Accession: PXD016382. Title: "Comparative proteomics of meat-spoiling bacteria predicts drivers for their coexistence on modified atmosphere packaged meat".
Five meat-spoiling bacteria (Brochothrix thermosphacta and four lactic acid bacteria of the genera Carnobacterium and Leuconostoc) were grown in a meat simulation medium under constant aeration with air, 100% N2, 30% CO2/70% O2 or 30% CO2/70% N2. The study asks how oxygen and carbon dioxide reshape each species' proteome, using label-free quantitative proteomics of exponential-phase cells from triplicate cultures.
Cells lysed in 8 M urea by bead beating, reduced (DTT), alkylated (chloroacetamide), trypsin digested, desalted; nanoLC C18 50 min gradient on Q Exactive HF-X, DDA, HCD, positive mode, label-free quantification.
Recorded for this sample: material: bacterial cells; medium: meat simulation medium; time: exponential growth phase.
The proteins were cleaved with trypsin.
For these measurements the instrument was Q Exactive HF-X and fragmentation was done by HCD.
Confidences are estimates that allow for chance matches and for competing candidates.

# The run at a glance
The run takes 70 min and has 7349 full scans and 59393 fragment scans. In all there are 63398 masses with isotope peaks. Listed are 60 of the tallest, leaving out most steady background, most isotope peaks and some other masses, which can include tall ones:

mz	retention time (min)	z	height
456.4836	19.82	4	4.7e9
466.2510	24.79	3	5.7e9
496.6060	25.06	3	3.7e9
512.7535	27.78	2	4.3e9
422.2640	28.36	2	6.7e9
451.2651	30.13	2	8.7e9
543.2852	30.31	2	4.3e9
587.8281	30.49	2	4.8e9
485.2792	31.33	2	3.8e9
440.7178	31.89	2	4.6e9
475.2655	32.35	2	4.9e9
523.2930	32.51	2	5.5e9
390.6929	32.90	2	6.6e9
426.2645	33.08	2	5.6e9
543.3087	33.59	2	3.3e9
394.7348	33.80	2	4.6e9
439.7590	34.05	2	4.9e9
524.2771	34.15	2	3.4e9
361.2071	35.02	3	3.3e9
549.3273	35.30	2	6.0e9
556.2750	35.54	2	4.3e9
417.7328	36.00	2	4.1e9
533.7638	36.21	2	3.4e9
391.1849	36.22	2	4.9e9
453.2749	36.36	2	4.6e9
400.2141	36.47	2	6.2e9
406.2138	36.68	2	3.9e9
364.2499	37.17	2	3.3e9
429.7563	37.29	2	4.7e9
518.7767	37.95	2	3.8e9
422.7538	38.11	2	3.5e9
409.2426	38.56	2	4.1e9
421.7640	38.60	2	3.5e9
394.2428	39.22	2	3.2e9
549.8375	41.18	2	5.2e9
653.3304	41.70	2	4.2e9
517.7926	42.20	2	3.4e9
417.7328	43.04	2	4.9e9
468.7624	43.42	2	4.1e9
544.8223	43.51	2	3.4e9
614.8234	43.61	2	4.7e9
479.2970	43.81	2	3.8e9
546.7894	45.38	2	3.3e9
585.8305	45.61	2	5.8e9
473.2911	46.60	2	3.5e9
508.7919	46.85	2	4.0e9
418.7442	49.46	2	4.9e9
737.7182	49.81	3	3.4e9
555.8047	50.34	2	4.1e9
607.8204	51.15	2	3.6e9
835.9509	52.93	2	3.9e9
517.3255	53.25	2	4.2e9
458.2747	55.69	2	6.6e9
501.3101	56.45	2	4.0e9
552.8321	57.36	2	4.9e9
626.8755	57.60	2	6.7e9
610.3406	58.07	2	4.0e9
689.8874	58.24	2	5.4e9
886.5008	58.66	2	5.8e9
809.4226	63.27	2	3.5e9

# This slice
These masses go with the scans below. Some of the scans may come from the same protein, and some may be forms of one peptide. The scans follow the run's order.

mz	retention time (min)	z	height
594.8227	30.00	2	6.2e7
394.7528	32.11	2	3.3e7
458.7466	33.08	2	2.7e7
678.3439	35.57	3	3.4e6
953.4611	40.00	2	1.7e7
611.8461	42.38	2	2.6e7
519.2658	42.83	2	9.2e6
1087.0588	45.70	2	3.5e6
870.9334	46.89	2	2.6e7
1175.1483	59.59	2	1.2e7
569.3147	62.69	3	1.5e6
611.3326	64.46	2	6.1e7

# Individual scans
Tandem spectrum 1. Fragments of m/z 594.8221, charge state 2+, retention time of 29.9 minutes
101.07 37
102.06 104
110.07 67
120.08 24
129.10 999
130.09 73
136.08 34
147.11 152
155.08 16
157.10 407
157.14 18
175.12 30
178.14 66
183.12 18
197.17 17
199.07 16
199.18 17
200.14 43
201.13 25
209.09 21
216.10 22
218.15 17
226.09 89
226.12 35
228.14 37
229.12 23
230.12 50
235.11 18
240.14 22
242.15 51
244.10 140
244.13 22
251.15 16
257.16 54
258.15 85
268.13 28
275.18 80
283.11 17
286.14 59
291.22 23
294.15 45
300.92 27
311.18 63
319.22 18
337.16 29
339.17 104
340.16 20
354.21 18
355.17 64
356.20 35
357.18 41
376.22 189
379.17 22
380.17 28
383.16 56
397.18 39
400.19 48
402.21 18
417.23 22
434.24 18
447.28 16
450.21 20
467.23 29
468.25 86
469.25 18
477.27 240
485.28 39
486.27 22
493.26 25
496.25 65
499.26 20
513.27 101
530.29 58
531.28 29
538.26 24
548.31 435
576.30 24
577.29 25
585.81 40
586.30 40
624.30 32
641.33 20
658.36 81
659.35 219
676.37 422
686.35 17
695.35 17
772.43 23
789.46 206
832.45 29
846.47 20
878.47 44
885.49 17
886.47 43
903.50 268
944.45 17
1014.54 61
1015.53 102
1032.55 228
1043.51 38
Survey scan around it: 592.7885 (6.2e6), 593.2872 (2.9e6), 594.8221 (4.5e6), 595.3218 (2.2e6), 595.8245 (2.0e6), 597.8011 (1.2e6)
Ion assignments: 147.11: y(1)+ +K | 275.18: y(2)+ +Q | 376.22: y(3)+ +T | 477.27: y(4)+ +T | 548.31: y(5)+ +A | 676.37: y(6)+ +Q | 789.46: y(7)+ +L | 903.50: y(8)+ +N | 1032.55: y(9)+ +E | 157.10: b(2)+ +GV | 286.14: b(3)+ +E | 400.19: b(4)+ +N | 513.27: b(5)+ +L | 641.33: b(6)+ +Q | 130.09: y(1)-NH3+ | 257.16: y(2)-H2O+ | 531.28: y(5)-NH3+ | 658.36: y(6)-H2O+ | 659.35: y(6)-NH3+ | 772.43: y(7)-NH3+ | 885.49: y(8)-H2O+ | 886.47: y(8)-NH3+ | 1014.54: y(9)-H2O+ | 1015.53: y(9)-NH3+ | 268.13: b(3)-H2O+ | 383.16: b(4)-NH3+ | 496.25: b(5)-NH3+ | 624.30: b(6)-NH3+ | 695.35: b(7)-NH3+ | 129.10: a(2)+ | 258.15: a(3)+ | 586.30: precursor-NH3++ | 200.14: internal NL-CO | 201.13: internal VE-CO | 216.10: internal EN-CO | 226.09: internal EN-H2O | 228.14: internal NL | 229.12: internal VE | 230.12: internal TQ | 242.15: internal LQ | 244.10: internal EN | 339.17: internal ENL-H2O | 357.18: internal ENL | 402.21: internal QATT | 101.07: imm Q | 102.06: imm E
Putative IDs:
1) GVENLQATTQK 99%

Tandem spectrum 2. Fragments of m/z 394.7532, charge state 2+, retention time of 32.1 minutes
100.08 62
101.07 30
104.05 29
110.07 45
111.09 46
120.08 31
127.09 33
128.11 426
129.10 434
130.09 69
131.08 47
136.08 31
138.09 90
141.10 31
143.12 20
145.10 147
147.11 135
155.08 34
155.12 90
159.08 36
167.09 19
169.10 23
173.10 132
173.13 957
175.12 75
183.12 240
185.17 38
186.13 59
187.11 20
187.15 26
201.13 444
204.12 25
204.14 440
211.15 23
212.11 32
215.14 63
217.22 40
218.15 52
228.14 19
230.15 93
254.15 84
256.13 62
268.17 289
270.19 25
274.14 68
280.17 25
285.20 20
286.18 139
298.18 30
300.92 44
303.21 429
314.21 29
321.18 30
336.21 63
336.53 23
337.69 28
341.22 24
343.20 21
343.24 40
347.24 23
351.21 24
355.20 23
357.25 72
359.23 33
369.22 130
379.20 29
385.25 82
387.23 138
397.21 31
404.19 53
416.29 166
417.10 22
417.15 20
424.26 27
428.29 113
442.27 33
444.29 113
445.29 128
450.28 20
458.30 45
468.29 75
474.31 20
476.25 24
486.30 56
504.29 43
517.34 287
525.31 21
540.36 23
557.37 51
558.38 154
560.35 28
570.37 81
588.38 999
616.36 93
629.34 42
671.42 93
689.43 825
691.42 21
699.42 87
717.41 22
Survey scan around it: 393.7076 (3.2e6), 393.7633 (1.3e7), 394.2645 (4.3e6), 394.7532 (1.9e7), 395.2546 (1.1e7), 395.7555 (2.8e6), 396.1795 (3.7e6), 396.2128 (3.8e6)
Ion assignments: 147.11: y(1)+ +K | 204.14: y(2)+ +G | 303.21: y(3)+ +V | 416.29: y(4)+ +L | 517.34: y(5)+ +T | 588.38: y(6)+ +A | 689.43: y(7)+ +T | 201.13: b(2)+ +VT | 486.30: b(5)+ +ATL | 129.10: y(1)-H2O+ | 130.09: y(1)-NH3+ | 186.13: y(2)-H2O+ | 187.11: y(2)-NH3+ | 285.20: y(3)-H2O+ | 286.18: y(3)-NH3+ | 570.37: y(6)-H2O+ | 671.42: y(7)-H2O+ | 336.21: y(7)-H2O++ | 183.12: b(2)-H2O+ | 254.15: b(3)-H2O+ | 355.20: b(4)-H2O+ | 468.29: b(5)-H2O+ | 173.13: a(2)+ | 458.30: a(5)+ | 145.10: internal TA-CO | 155.08: internal TA-H2O | 173.10: internal TA | 187.15: internal TL-CO | 215.14: internal TL | 256.13: internal TAT-H2O | 270.19: internal LVG | 274.14: internal TAT | 314.21: internal TLV | 385.25: internal ATLV | 387.23: internal TATL
Putative IDs:
1) VTATLVGK 99%

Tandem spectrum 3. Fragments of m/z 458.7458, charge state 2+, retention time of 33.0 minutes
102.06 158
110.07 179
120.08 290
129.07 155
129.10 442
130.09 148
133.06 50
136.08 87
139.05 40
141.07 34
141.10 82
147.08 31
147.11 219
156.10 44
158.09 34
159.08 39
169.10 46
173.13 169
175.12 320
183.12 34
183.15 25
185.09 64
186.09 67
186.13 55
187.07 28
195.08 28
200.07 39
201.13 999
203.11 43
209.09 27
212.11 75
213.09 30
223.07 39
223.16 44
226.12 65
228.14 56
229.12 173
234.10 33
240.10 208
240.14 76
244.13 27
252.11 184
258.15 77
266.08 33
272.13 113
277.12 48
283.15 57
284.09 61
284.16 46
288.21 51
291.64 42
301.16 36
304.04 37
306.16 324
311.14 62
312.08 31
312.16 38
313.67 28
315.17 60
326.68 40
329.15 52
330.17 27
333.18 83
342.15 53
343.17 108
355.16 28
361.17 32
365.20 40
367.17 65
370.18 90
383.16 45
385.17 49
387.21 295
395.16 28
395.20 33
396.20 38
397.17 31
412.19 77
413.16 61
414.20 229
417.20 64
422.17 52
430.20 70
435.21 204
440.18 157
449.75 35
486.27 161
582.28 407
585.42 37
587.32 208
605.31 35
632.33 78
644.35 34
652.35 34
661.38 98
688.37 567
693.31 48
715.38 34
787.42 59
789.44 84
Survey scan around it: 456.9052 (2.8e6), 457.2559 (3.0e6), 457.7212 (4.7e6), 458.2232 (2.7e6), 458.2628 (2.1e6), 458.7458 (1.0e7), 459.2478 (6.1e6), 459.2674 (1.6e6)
Ion assignments: 175.12: y(1)+ +R | 387.21: y(3)+ +PD | 486.27: y(4)+ +V | 587.32: y(5)+ +T | 688.37: y(6)+ +T | 229.12: b(2)+ +DI | 330.17: b(3)+ +T | 158.09: y(1)-NH3+ | 370.18: y(3)-NH3+ | 312.16: b(3)-H2O+ | 201.13: a(2)+ | 449.75: precursor-H2O++
Putative IDs:
1) DITTVPDR 75%

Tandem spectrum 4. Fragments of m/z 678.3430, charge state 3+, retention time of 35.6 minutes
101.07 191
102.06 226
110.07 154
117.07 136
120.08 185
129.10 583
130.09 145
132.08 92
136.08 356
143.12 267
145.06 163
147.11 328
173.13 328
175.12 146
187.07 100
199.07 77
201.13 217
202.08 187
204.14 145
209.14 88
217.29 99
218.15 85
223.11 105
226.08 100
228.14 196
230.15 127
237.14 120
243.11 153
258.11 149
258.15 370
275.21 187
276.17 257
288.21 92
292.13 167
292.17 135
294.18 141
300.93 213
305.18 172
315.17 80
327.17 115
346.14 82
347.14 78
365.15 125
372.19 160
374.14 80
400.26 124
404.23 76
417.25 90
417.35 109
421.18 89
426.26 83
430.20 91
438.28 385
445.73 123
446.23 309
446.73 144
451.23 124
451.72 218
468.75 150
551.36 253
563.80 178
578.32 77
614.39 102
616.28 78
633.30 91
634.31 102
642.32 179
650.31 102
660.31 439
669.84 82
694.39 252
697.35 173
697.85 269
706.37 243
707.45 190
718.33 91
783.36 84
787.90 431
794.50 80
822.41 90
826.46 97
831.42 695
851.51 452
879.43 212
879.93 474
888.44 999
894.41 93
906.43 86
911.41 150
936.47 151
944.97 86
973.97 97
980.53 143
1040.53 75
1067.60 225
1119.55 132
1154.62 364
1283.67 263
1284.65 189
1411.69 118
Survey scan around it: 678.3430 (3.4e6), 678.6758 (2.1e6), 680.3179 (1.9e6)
Ion assignments: 147.11: y(1)+ +K | 275.21: y(2)+ +K | 438.28: y(3)+ +Y | 551.36: y(4)+ +I | 707.45: y(6)+ +GV | 851.51: y(8)+ +GS | 426.26: y(8)++ | 1154.62: y(11)+ +SSE | 1283.67: y(12)+ +E | 706.37: y(13)++ +Q | 787.90: y(14)++ +Y | 831.42: y(15)++ +S | 888.44: y(16)++ +N | 944.97: y(17)++ +I | 145.06: b(2)+ +SG | 258.15: b(3)+ +I | 372.19: b(4)+ +N | 129.10: y(1)-H2O+ | 130.09: y(1)-NH3+ | 417.25: y(8)-H2O++ | 697.35: y(13)-H2O++ | 697.85: y(13)-NH3++ | 822.41: y(15)-H2O++ | 879.43: y(16)-H2O++ | 879.93: y(16)-NH3++ | 936.47: y(17)-NH3++ | 117.07: a(2)+ | 230.15: a(3)+ | 187.07: internal EG | 202.08: internal NS | 228.14: internal IN | 258.11: internal QE | 292.13: internal YQ | 292.17: internal YK | 315.17: internal INS | 347.14: internal NSY-H2O | 365.15: internal NSY | 421.18: internal YQE | 101.07: imm Q | 102.06: imm E | 136.08: imm Y
Putative IDs:
1) SGINSYQESSEGSGVIYKK 99%

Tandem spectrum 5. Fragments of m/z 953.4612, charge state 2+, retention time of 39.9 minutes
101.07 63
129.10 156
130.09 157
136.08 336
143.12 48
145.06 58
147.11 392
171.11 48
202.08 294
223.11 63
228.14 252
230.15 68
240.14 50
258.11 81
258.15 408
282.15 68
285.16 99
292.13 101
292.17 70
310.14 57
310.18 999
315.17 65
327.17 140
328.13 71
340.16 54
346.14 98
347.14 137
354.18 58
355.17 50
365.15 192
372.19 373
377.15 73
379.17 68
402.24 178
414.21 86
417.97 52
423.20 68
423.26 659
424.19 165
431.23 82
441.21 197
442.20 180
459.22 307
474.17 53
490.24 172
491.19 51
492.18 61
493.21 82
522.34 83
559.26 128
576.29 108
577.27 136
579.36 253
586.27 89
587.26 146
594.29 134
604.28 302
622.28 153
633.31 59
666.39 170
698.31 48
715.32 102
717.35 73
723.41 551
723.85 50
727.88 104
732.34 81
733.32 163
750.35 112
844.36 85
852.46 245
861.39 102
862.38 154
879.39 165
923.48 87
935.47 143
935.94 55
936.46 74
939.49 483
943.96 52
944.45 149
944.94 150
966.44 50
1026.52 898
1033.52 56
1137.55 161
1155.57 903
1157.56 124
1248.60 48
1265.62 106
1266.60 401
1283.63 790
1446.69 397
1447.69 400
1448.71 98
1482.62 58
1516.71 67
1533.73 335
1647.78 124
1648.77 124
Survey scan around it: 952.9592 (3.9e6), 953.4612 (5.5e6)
Ion assignments: 147.11: y(1)+ +K | 310.18: y(2)+ +Y | 423.26: y(3)+ +I | 522.34: y(4)+ +V | 579.36: y(5)+ +G | 666.39: y(6)+ +S | 723.41: y(7)+ +G | 852.46: y(8)+ +E | 939.49: y(9)+ +S | 1026.52: y(10)+ +S | 1155.57: y(11)+ +E | 1283.63: y(12)+ +Q | 1446.69: y(13)+ +Y | 723.85: y(13)++ | 1533.73: y(14)+ +S | 1647.78: y(15)+ +N | 145.06: b(2)+ +SG | 258.15: b(3)+ +I | 372.19: b(4)+ +N | 459.22: b(5)+ +S | 750.35: b(7)+ +YQ | 879.39: b(8)+ +E | 129.10: y(1)-H2O+ | 130.09: y(1)-NH3+ | 292.17: y(2)-H2O+ | 1137.55: y(11)-H2O+ | 1265.62: y(12)-H2O+ | 1266.60: y(12)-NH3+ | 633.31: y(12)-H2O++ | 1516.71: y(14)-NH3+ | 240.14: b(3)-H2O+ | 354.18: b(4)-H2O+ | 355.17: b(4)-NH3+ | 441.21: b(5)-H2O+ | 442.20: b(5)-NH3+ | 604.28: b(6)-H2O+ | 732.34: b(7)-H2O+ | 733.32: b(7)-NH3+ | 861.39: b(8)-H2O+ | 230.15: a(3)+ | 431.23: a(5)+ | 943.96: precursor-H2O++ | 944.45: precursor-NH3++ | 143.12: internal GI-CO | 171.11: internal GI | 202.08: internal NS | 228.14: internal IN | 258.11: internal QE | 285.16: internal GIN | 292.13: internal YQ | 315.17: internal INS | 347.14: internal NSY-H2O | 365.15: internal NSY | 379.17: internal SYQ | 493.21: internal NSYQ | 101.07: imm Q | 136.08: imm Y | 1447.69: y(13)+ M+1
Putative IDs:
1) SGINSYQESSEGSGVIYK at M+1 99%

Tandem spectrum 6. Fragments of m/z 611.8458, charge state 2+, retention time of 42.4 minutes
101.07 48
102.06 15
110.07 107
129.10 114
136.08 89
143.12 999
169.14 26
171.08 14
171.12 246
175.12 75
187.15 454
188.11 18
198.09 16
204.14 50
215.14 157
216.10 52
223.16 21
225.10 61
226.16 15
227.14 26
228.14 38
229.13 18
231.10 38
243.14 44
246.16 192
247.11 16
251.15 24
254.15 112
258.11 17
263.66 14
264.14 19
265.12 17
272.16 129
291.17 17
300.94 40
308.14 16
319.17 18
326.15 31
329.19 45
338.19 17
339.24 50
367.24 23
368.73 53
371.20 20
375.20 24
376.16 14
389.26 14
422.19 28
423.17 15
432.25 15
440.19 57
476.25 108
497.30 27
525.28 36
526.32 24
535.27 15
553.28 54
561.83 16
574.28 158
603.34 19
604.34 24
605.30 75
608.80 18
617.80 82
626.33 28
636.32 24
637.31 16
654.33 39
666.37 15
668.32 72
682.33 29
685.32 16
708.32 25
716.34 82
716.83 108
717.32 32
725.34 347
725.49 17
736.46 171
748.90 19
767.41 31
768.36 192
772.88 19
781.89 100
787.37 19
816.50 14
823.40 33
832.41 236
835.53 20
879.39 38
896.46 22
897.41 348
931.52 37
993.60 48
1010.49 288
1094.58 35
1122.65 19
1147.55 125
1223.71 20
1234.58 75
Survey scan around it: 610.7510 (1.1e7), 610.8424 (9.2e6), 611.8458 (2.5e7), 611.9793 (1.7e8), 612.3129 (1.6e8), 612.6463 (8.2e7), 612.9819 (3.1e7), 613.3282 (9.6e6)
Ion assignments: 204.14: y(2)+ +GK | 319.17: y(3)+ +D | 432.25: y(4)+ +I | 604.34: y(6)+ +TA | 816.50: y(8)+ +VI | 931.52: y(9)+ +D | 1094.58: y(10)+ +Y | 129.10: y(1)-H2O+ | 603.34: precursor-NH3++ | 136.08: imm Y
Putative IDs:
1) KYDVITAIDGK 90%
Further peaks fit a co-eluting peptide: GITINTSHIEYETEAR (3+, m/z 611.98): 171.12: b(2)+ | 175.12: y(1)+ | 246.16: y(2)+ | 272.16: b(3)+ | 375.20: y(3)+ | 476.25: y(4)+ | 605.30: y(5)+ | 768.36: y(6)+ | 897.41: y(7)+ | 1010.49: y(8)+ | 1147.55: y(9)+ | 1234.58: y(10)+

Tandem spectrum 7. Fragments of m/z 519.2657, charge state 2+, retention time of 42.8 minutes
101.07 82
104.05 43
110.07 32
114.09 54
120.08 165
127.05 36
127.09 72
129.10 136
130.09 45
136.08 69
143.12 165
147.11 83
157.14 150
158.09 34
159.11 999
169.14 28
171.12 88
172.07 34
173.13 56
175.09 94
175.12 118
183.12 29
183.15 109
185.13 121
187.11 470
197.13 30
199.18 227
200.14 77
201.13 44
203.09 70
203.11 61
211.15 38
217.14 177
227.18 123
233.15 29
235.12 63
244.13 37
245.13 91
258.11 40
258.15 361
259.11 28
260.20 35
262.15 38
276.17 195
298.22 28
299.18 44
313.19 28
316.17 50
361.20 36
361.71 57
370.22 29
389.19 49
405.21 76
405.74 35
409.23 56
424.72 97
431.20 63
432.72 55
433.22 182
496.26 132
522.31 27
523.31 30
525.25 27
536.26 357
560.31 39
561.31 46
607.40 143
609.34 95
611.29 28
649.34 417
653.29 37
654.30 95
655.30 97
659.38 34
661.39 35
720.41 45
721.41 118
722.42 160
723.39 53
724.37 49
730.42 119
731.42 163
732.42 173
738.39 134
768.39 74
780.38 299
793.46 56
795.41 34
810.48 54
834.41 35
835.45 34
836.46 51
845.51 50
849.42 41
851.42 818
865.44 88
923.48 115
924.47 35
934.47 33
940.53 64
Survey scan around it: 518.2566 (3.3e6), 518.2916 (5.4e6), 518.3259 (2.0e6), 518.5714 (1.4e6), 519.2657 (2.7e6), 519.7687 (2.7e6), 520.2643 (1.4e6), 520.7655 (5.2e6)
Ion assignments: 175.12: y(1)+ +R | 276.17: y(2)+ +T | 405.21: y(3)+ +E | 536.26: y(4)+ +M | 649.34: y(5)+ +I | 780.38: y(6)+ +M | 851.42: y(7)+ +A | 187.11: b(2)+ +SV | 258.15: b(3)+ +A | 389.19: b(4)+ +M | 158.09: y(1)-NH3+ | 316.17: y(5)-H2O++ | 159.11: a(2)+ | 143.12: internal VA-CO | 171.12: internal VA | 175.09: internal AM-CO | 203.09: internal AM | 104.05: imm M
Putative IDs:
1) SVAMIMETR 99%

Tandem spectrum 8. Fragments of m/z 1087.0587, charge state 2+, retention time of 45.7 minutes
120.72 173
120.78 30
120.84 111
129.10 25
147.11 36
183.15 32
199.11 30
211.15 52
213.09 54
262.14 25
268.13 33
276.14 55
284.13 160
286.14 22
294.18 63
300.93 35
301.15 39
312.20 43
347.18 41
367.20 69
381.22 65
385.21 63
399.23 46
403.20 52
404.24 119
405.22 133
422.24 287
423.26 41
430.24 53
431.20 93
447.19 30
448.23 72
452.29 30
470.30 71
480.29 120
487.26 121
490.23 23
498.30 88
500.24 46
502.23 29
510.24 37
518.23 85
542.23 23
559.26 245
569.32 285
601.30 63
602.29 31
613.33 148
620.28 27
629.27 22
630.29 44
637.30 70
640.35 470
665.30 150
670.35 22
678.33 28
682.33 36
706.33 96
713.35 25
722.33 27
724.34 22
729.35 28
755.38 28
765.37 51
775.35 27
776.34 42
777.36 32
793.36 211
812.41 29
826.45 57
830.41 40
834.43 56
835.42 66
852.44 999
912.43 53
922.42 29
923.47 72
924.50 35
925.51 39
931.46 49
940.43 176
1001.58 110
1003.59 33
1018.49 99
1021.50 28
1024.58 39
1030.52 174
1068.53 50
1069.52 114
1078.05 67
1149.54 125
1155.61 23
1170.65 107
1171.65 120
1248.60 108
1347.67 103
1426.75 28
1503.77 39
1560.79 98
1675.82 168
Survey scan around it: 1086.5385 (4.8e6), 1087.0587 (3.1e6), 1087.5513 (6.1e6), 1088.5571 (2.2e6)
Ion assignments: 147.11: y(1)+ +K | 262.14: y(2)+ +D | 430.24: y(4)+ +PA | 487.26: y(5)+ +G | 601.30: y(6)+ +N | 729.35: y(7)+ +Q | 830.41: y(8)+ +T | 931.46: y(9)+ +T | 1018.49: y(10)+ +S | 1149.54: y(11)+ +M | 1248.60: y(12)+ +V | 1347.67: y(13)+ +V | 1503.77: y(15)+ +GV | 1560.79: y(16)+ +G | 1675.82: y(17)+ +N[Deamidated] | 1030.52: y(21)++ | 211.15: b(2)+ +IP | 312.20: b(3)+ +T | 399.23: b(4)+ +S | 498.30: b(5)+ +V | 613.33: b(6)+ +N[Deamidated] | 670.35: b(7)+ +G | 826.45: b(9)+ +GV | 925.51: b(10)+ +V | 1024.58: b(11)+ +V | 1155.61: b(12)+ +M | 129.10: y(1)-H2O+ | 1021.50: y(21)-H2O++ | 294.18: b(3)-H2O+ | 381.22: b(4)-H2O+ | 480.29: b(5)-H2O+ | 1426.75: b(15)-H2O+ | 183.15: a(2)+ | 470.30: a(5)+ | 1078.05: precursor-H2O++ | 268.13: internal PTS-H2O | 284.13: internal PAD | 286.14: internal PTS | 385.21: internal PTSV | 500.24: internal PTSVN[Deamidated]
Putative IDs:
1) IPTSVN[Deamidated]GGVVVMSTTQNGPADK 99%

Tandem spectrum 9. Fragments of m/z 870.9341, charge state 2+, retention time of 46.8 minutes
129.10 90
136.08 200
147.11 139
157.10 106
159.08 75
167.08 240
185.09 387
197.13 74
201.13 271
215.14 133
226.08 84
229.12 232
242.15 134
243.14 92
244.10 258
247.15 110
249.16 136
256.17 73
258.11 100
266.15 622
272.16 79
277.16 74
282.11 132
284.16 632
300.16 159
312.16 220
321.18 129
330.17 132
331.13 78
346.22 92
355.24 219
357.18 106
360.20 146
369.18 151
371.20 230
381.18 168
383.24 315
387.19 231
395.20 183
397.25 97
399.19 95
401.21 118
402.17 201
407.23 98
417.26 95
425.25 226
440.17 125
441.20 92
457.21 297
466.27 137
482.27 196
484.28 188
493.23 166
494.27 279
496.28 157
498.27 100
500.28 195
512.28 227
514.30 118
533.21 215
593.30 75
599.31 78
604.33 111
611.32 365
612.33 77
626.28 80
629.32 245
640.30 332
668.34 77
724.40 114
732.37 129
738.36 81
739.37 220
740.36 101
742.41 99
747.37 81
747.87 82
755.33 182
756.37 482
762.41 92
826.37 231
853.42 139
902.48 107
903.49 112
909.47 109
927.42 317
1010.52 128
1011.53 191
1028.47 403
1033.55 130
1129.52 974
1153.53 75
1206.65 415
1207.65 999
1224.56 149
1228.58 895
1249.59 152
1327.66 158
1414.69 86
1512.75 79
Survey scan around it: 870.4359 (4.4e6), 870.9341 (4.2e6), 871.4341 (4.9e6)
Ion assignments: 147.11: y(1)+ +K | 321.18: y(3)+ +SS | 493.23: y(5)+ +GD | 640.30: y(6)+ +F | 755.33: y(7)+ +D | 826.37: y(8)+ +A | 927.42: y(9)+ +T | 1028.47: y(10)+ +T | 1129.52: y(11)+ +T | 1228.58: y(12)+ +V | 1327.66: y(13)+ +V | 1414.69: y(14)+ +S | 756.37: y(15)++ +P | 229.12: b(2)+ +ID | 512.28: b(5)+ +PSV | 129.10: y(1)-H2O+ | 747.37: y(15)-H2O++ | 395.20: b(4)-H2O+ | 494.27: b(5)-H2O+ | 201.13: a(2)+ | 484.28: a(5)+ | 266.15: internal PSV-H2O | 284.16: internal PSV | 399.19: internal DPSV | 747.87: y(15)-H2O++ M+1
Putative IDs:
1) IDPSVVTTTADFGDSSK at M+1 99%

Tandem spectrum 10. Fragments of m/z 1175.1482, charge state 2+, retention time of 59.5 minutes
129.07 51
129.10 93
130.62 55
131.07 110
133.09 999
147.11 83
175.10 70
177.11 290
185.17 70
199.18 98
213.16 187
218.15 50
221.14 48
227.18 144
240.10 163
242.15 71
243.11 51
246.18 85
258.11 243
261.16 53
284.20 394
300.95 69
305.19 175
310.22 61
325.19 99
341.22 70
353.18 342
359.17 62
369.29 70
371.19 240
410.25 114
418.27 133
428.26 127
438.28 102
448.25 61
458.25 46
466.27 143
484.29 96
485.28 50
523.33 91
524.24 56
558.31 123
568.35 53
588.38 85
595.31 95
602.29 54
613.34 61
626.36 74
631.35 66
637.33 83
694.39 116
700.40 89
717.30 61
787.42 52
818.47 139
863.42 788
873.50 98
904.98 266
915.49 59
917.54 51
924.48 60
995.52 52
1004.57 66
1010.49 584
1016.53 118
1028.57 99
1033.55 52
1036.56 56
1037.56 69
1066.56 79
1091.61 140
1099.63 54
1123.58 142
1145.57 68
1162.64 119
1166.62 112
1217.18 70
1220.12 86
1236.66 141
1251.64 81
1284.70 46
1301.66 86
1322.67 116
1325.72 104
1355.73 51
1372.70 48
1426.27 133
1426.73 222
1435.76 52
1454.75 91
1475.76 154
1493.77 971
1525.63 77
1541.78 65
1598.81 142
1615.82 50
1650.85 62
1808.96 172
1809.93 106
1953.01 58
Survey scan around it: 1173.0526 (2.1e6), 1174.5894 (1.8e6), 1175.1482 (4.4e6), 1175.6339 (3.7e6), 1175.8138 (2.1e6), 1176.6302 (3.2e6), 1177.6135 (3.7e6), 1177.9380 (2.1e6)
Ion assignments: 147.11: y(1)+ +K | 218.15: y(2)+ +A | 305.19: y(3)+ +S | 418.27: y(4)+ +I | 588.38: y(6)+ +GI | 818.47: y(8)+ +TE | 917.54: y(9)+ +V | 1004.57: y(10)+ +S | 1091.61: y(11)+ +S | 1162.64: y(12)+ +A | 1325.72: y(13)+ +Y | 1454.75: y(14)+ +E | 1541.78: y(15)+ +S | 1598.81: y(16)+ +G | 1808.96: y(18)+ +PL | 904.98: y(18)++ | 1953.01: y(20)+ +GS | 1033.55: y(21)++ +I | 213.16: b(2)+ +VL | 284.20: b(3)+ +A | 129.10: y(1)-H2O+ | 700.40: y(7)-NH3+ | 523.33: b(6)-H2O+ | 185.17: a(2)+ | 1166.62: precursor-NH3++ | 242.15: internal AIG
Putative IDs:
1) VLAIGSPLGSEYASSVTEGIISAK 99%

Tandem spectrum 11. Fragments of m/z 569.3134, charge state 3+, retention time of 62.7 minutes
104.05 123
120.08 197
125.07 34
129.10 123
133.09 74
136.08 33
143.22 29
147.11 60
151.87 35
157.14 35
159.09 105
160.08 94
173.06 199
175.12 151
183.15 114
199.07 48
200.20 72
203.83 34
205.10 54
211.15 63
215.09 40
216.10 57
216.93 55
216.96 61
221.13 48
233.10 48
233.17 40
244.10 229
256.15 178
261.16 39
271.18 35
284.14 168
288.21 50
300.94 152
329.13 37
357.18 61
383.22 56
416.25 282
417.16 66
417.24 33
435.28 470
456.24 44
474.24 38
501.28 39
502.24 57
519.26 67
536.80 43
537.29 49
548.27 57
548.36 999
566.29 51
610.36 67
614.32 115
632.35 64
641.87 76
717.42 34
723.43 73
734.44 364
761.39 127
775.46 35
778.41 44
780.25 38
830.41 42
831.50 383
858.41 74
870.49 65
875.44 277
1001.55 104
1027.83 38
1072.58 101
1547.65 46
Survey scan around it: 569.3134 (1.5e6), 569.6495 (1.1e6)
Ion assignments: 175.12: y(1)+ +R | 288.21: y(2)+ +L | 435.28: y(3)+ +F | 548.36: y(4)+ +L | 734.44: y(5)+ +W | 831.50: y(6)+ +P | 416.25: y(6)++ | 173.06: b(2)+ +DG | 244.10: b(3)+ +A | 357.18: b(4)+ +I | 614.32: b(6)+ +KE | 761.39: b(7)+ +F | 875.44: b(8)+ +N | 271.18: y(2)-NH3+ | 717.42: y(5)-NH3+ | 858.41: b(8)-NH3+ | 216.10: a(3)+ | 233.17: internal LF-CO | 256.15: internal PW-CO | 261.16: internal LF | 284.14: internal PW | 519.26: internal KEFN | 120.08: imm F | 159.09: imm W
Putative IDs:
1) DGAIKEFNPWLFLR 99%

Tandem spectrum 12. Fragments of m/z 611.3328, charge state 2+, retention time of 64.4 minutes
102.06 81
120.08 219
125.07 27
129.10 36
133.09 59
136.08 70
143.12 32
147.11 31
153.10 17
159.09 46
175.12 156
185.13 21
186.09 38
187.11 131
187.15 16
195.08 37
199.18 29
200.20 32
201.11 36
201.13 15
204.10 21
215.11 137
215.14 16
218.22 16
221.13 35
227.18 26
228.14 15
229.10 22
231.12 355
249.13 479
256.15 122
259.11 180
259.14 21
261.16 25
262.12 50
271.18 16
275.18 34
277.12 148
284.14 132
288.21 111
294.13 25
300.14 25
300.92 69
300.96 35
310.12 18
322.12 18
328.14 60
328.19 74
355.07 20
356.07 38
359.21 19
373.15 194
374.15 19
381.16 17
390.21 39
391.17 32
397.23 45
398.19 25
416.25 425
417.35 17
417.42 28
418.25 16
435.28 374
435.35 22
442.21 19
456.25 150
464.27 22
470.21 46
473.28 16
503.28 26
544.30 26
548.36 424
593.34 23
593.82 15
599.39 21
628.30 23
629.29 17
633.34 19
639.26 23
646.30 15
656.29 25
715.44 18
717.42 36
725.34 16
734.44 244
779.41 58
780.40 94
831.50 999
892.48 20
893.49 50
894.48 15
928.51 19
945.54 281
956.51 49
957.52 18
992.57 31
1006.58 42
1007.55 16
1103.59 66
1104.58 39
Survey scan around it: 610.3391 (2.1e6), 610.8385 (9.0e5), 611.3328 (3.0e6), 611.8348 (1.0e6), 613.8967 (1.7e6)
Compared with scan 11, the neutral mass is about 484.27 Da lighter. The peaks in common include scan 11's y(1)+, y(2)+, y(3)+, y(4)+, y(5)+, y(6)+ and y(6)++. Shifted by that mass: scan 11's b(7)+ to 277.12 (b(2)+ here), b(8)+ to 391.17 (b(3)+ here).
Ion assignments: 175.12: y(1)+ +R | 288.21: y(2)+ +L | 435.28: y(3)+ +F | 548.36: y(4)+ +L | 734.44: y(5)+ +W | 831.50: y(6)+ +P | 416.25: y(6)++ | 945.54: y(7)+ +N | 473.28: y(7)++ | 277.12: b(2)+ +EF | 391.17: b(3)+ +N | 271.18: y(2)-NH3+ | 418.25: y(3)-NH3+ | 717.42: y(5)-NH3+ | 359.21: y(5)-NH3++ | 928.51: y(7)-NH3+ | 259.11: b(2)-H2O+ | 373.15: b(3)-H2O+ | 470.21: b(4)-H2O+ | 656.29: b(5)-H2O+ | 102.06: a(1)+ | 249.13: a(2)+ | 256.15: internal PW-CO | 261.16: internal LF | 262.12: internal FN | 284.14: internal PW | 397.23: internal PWL | 398.19: internal NPW | 544.30: internal PWLF | 120.08: imm F | 159.09: imm W
Putative IDs:
1) EFNPWLFLR 99%
Further peaks fit a co-eluting peptide: DVLLFELDQK (2+, m/z 610.34): 147.11: y(1)+ | 215.11: b(2)+ | 275.18: y(2)+ | 328.19: b(3)+ | 390.21: y(3)+ | 779.41: y(6)+ | 892.48: y(7)+

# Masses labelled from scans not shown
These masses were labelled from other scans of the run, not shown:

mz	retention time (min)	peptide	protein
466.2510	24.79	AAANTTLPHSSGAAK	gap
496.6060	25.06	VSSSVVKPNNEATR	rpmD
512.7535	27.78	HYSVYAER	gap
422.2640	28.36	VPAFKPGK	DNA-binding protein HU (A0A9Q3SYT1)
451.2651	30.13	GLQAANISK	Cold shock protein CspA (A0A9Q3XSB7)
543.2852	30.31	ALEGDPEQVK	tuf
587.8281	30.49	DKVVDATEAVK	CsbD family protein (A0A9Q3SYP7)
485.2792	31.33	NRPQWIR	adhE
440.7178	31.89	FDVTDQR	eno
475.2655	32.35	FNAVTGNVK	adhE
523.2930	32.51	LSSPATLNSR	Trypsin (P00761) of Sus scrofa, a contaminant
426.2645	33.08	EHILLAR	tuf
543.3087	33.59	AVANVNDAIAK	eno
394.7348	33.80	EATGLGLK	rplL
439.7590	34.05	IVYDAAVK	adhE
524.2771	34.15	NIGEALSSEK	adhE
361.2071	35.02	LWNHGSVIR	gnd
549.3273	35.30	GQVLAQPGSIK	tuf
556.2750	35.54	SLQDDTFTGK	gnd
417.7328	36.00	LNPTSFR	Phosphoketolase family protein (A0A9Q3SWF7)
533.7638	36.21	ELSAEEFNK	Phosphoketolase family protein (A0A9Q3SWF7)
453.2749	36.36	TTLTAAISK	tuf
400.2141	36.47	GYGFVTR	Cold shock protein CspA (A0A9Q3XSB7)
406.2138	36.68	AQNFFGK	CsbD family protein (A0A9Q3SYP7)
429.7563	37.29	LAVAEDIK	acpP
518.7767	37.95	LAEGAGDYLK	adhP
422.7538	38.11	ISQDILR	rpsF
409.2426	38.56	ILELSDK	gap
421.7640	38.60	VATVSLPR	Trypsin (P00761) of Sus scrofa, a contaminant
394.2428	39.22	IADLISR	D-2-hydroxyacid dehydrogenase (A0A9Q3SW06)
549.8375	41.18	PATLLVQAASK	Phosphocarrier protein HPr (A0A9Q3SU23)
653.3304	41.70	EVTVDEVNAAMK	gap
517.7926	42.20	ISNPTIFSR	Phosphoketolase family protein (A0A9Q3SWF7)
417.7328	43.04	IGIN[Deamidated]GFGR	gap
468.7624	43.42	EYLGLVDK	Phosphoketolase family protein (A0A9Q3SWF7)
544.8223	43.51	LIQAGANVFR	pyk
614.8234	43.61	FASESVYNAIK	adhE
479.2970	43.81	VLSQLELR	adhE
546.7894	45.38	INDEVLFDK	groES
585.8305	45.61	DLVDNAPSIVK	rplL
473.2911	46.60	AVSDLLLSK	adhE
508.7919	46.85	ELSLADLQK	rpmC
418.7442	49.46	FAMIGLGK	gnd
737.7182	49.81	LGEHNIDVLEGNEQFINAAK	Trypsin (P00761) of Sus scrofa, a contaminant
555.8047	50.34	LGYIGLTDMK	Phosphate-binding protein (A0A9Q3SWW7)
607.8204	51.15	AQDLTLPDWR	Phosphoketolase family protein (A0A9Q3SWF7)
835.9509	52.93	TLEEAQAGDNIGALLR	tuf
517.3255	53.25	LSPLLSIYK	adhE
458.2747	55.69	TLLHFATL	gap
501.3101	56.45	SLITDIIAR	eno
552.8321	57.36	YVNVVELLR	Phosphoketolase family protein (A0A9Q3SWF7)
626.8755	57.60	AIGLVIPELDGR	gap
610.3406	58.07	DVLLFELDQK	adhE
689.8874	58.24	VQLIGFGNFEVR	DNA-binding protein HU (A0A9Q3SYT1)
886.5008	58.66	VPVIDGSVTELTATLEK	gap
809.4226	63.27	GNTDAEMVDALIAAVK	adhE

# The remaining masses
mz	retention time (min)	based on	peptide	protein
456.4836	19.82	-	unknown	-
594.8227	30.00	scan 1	GVENLQATTQK	Serine protease, DegP/HtrA, do-like (A0A9Q3STX5)
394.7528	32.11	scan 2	VTATLVGK	Serine protease, DegP/HtrA, do-like (A0A9Q3STX5)
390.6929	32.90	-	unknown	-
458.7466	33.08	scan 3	DITTVPDR (uncertain)	Teichoic acid D-alanyltransferase (A0ABM9V499), if the peptide is right
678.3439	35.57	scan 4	SGINSYQESSEGSGVIYKK	Serine protease, DegP/HtrA, do-like (A0A9Q3STX5)
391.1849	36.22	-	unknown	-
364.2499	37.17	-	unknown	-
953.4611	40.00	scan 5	SGINSYQESSEGSGVIYK at M+1	Serine protease, DegP/HtrA, do-like (A0A9Q3STX5)
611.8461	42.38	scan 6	KYDVITAIDGK	Serine protease, DegP/HtrA, do-like (A0A9Q3STX5)
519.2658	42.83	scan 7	SVAMIMETR	Teichoic acid D-alanyltransferase (A0ABM9V499)
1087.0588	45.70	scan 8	IPTSVN[Deamidated]GGVVVMSTTQNGPADK	Serine protease, DegP/HtrA, do-like (A0A9Q3STX5)
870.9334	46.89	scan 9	IDPSVVTTTADFGDSSK at M+1	Serine protease, DegP/HtrA, do-like (A0A9Q3STX5)
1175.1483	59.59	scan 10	VLAIGSPLGSEYASSVTEGIISAK	Serine protease, DegP/HtrA, do-like (A0A9Q3STX5)
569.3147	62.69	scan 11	DGAIKEFNPWLFLR	Teichoic acid D-alanyltransferase (A0ABM9V499)
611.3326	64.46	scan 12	EFNPWLFLR	Teichoic acid D-alanyltransferase (A0ABM9V499)

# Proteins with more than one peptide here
- Scans 1, 2, 4, 5, 6, 8, 9 and 10: 8 peptides of Serine protease, DegP/HtrA, do-like (C122C_1567, A0A9Q3STX5). These scans cover residues 30-40, 77-95, 125-132, 143-159, 166-189, 299-320 and 325-335 of its 379 residues.
- Scans 7, 11 and 12: 3 peptides of Teichoic acid D-alanyltransferase (C122C_0446, A0ABM9V499). These scans cover residues 128-150 of its 401 residues. Scan 3 may belong here too.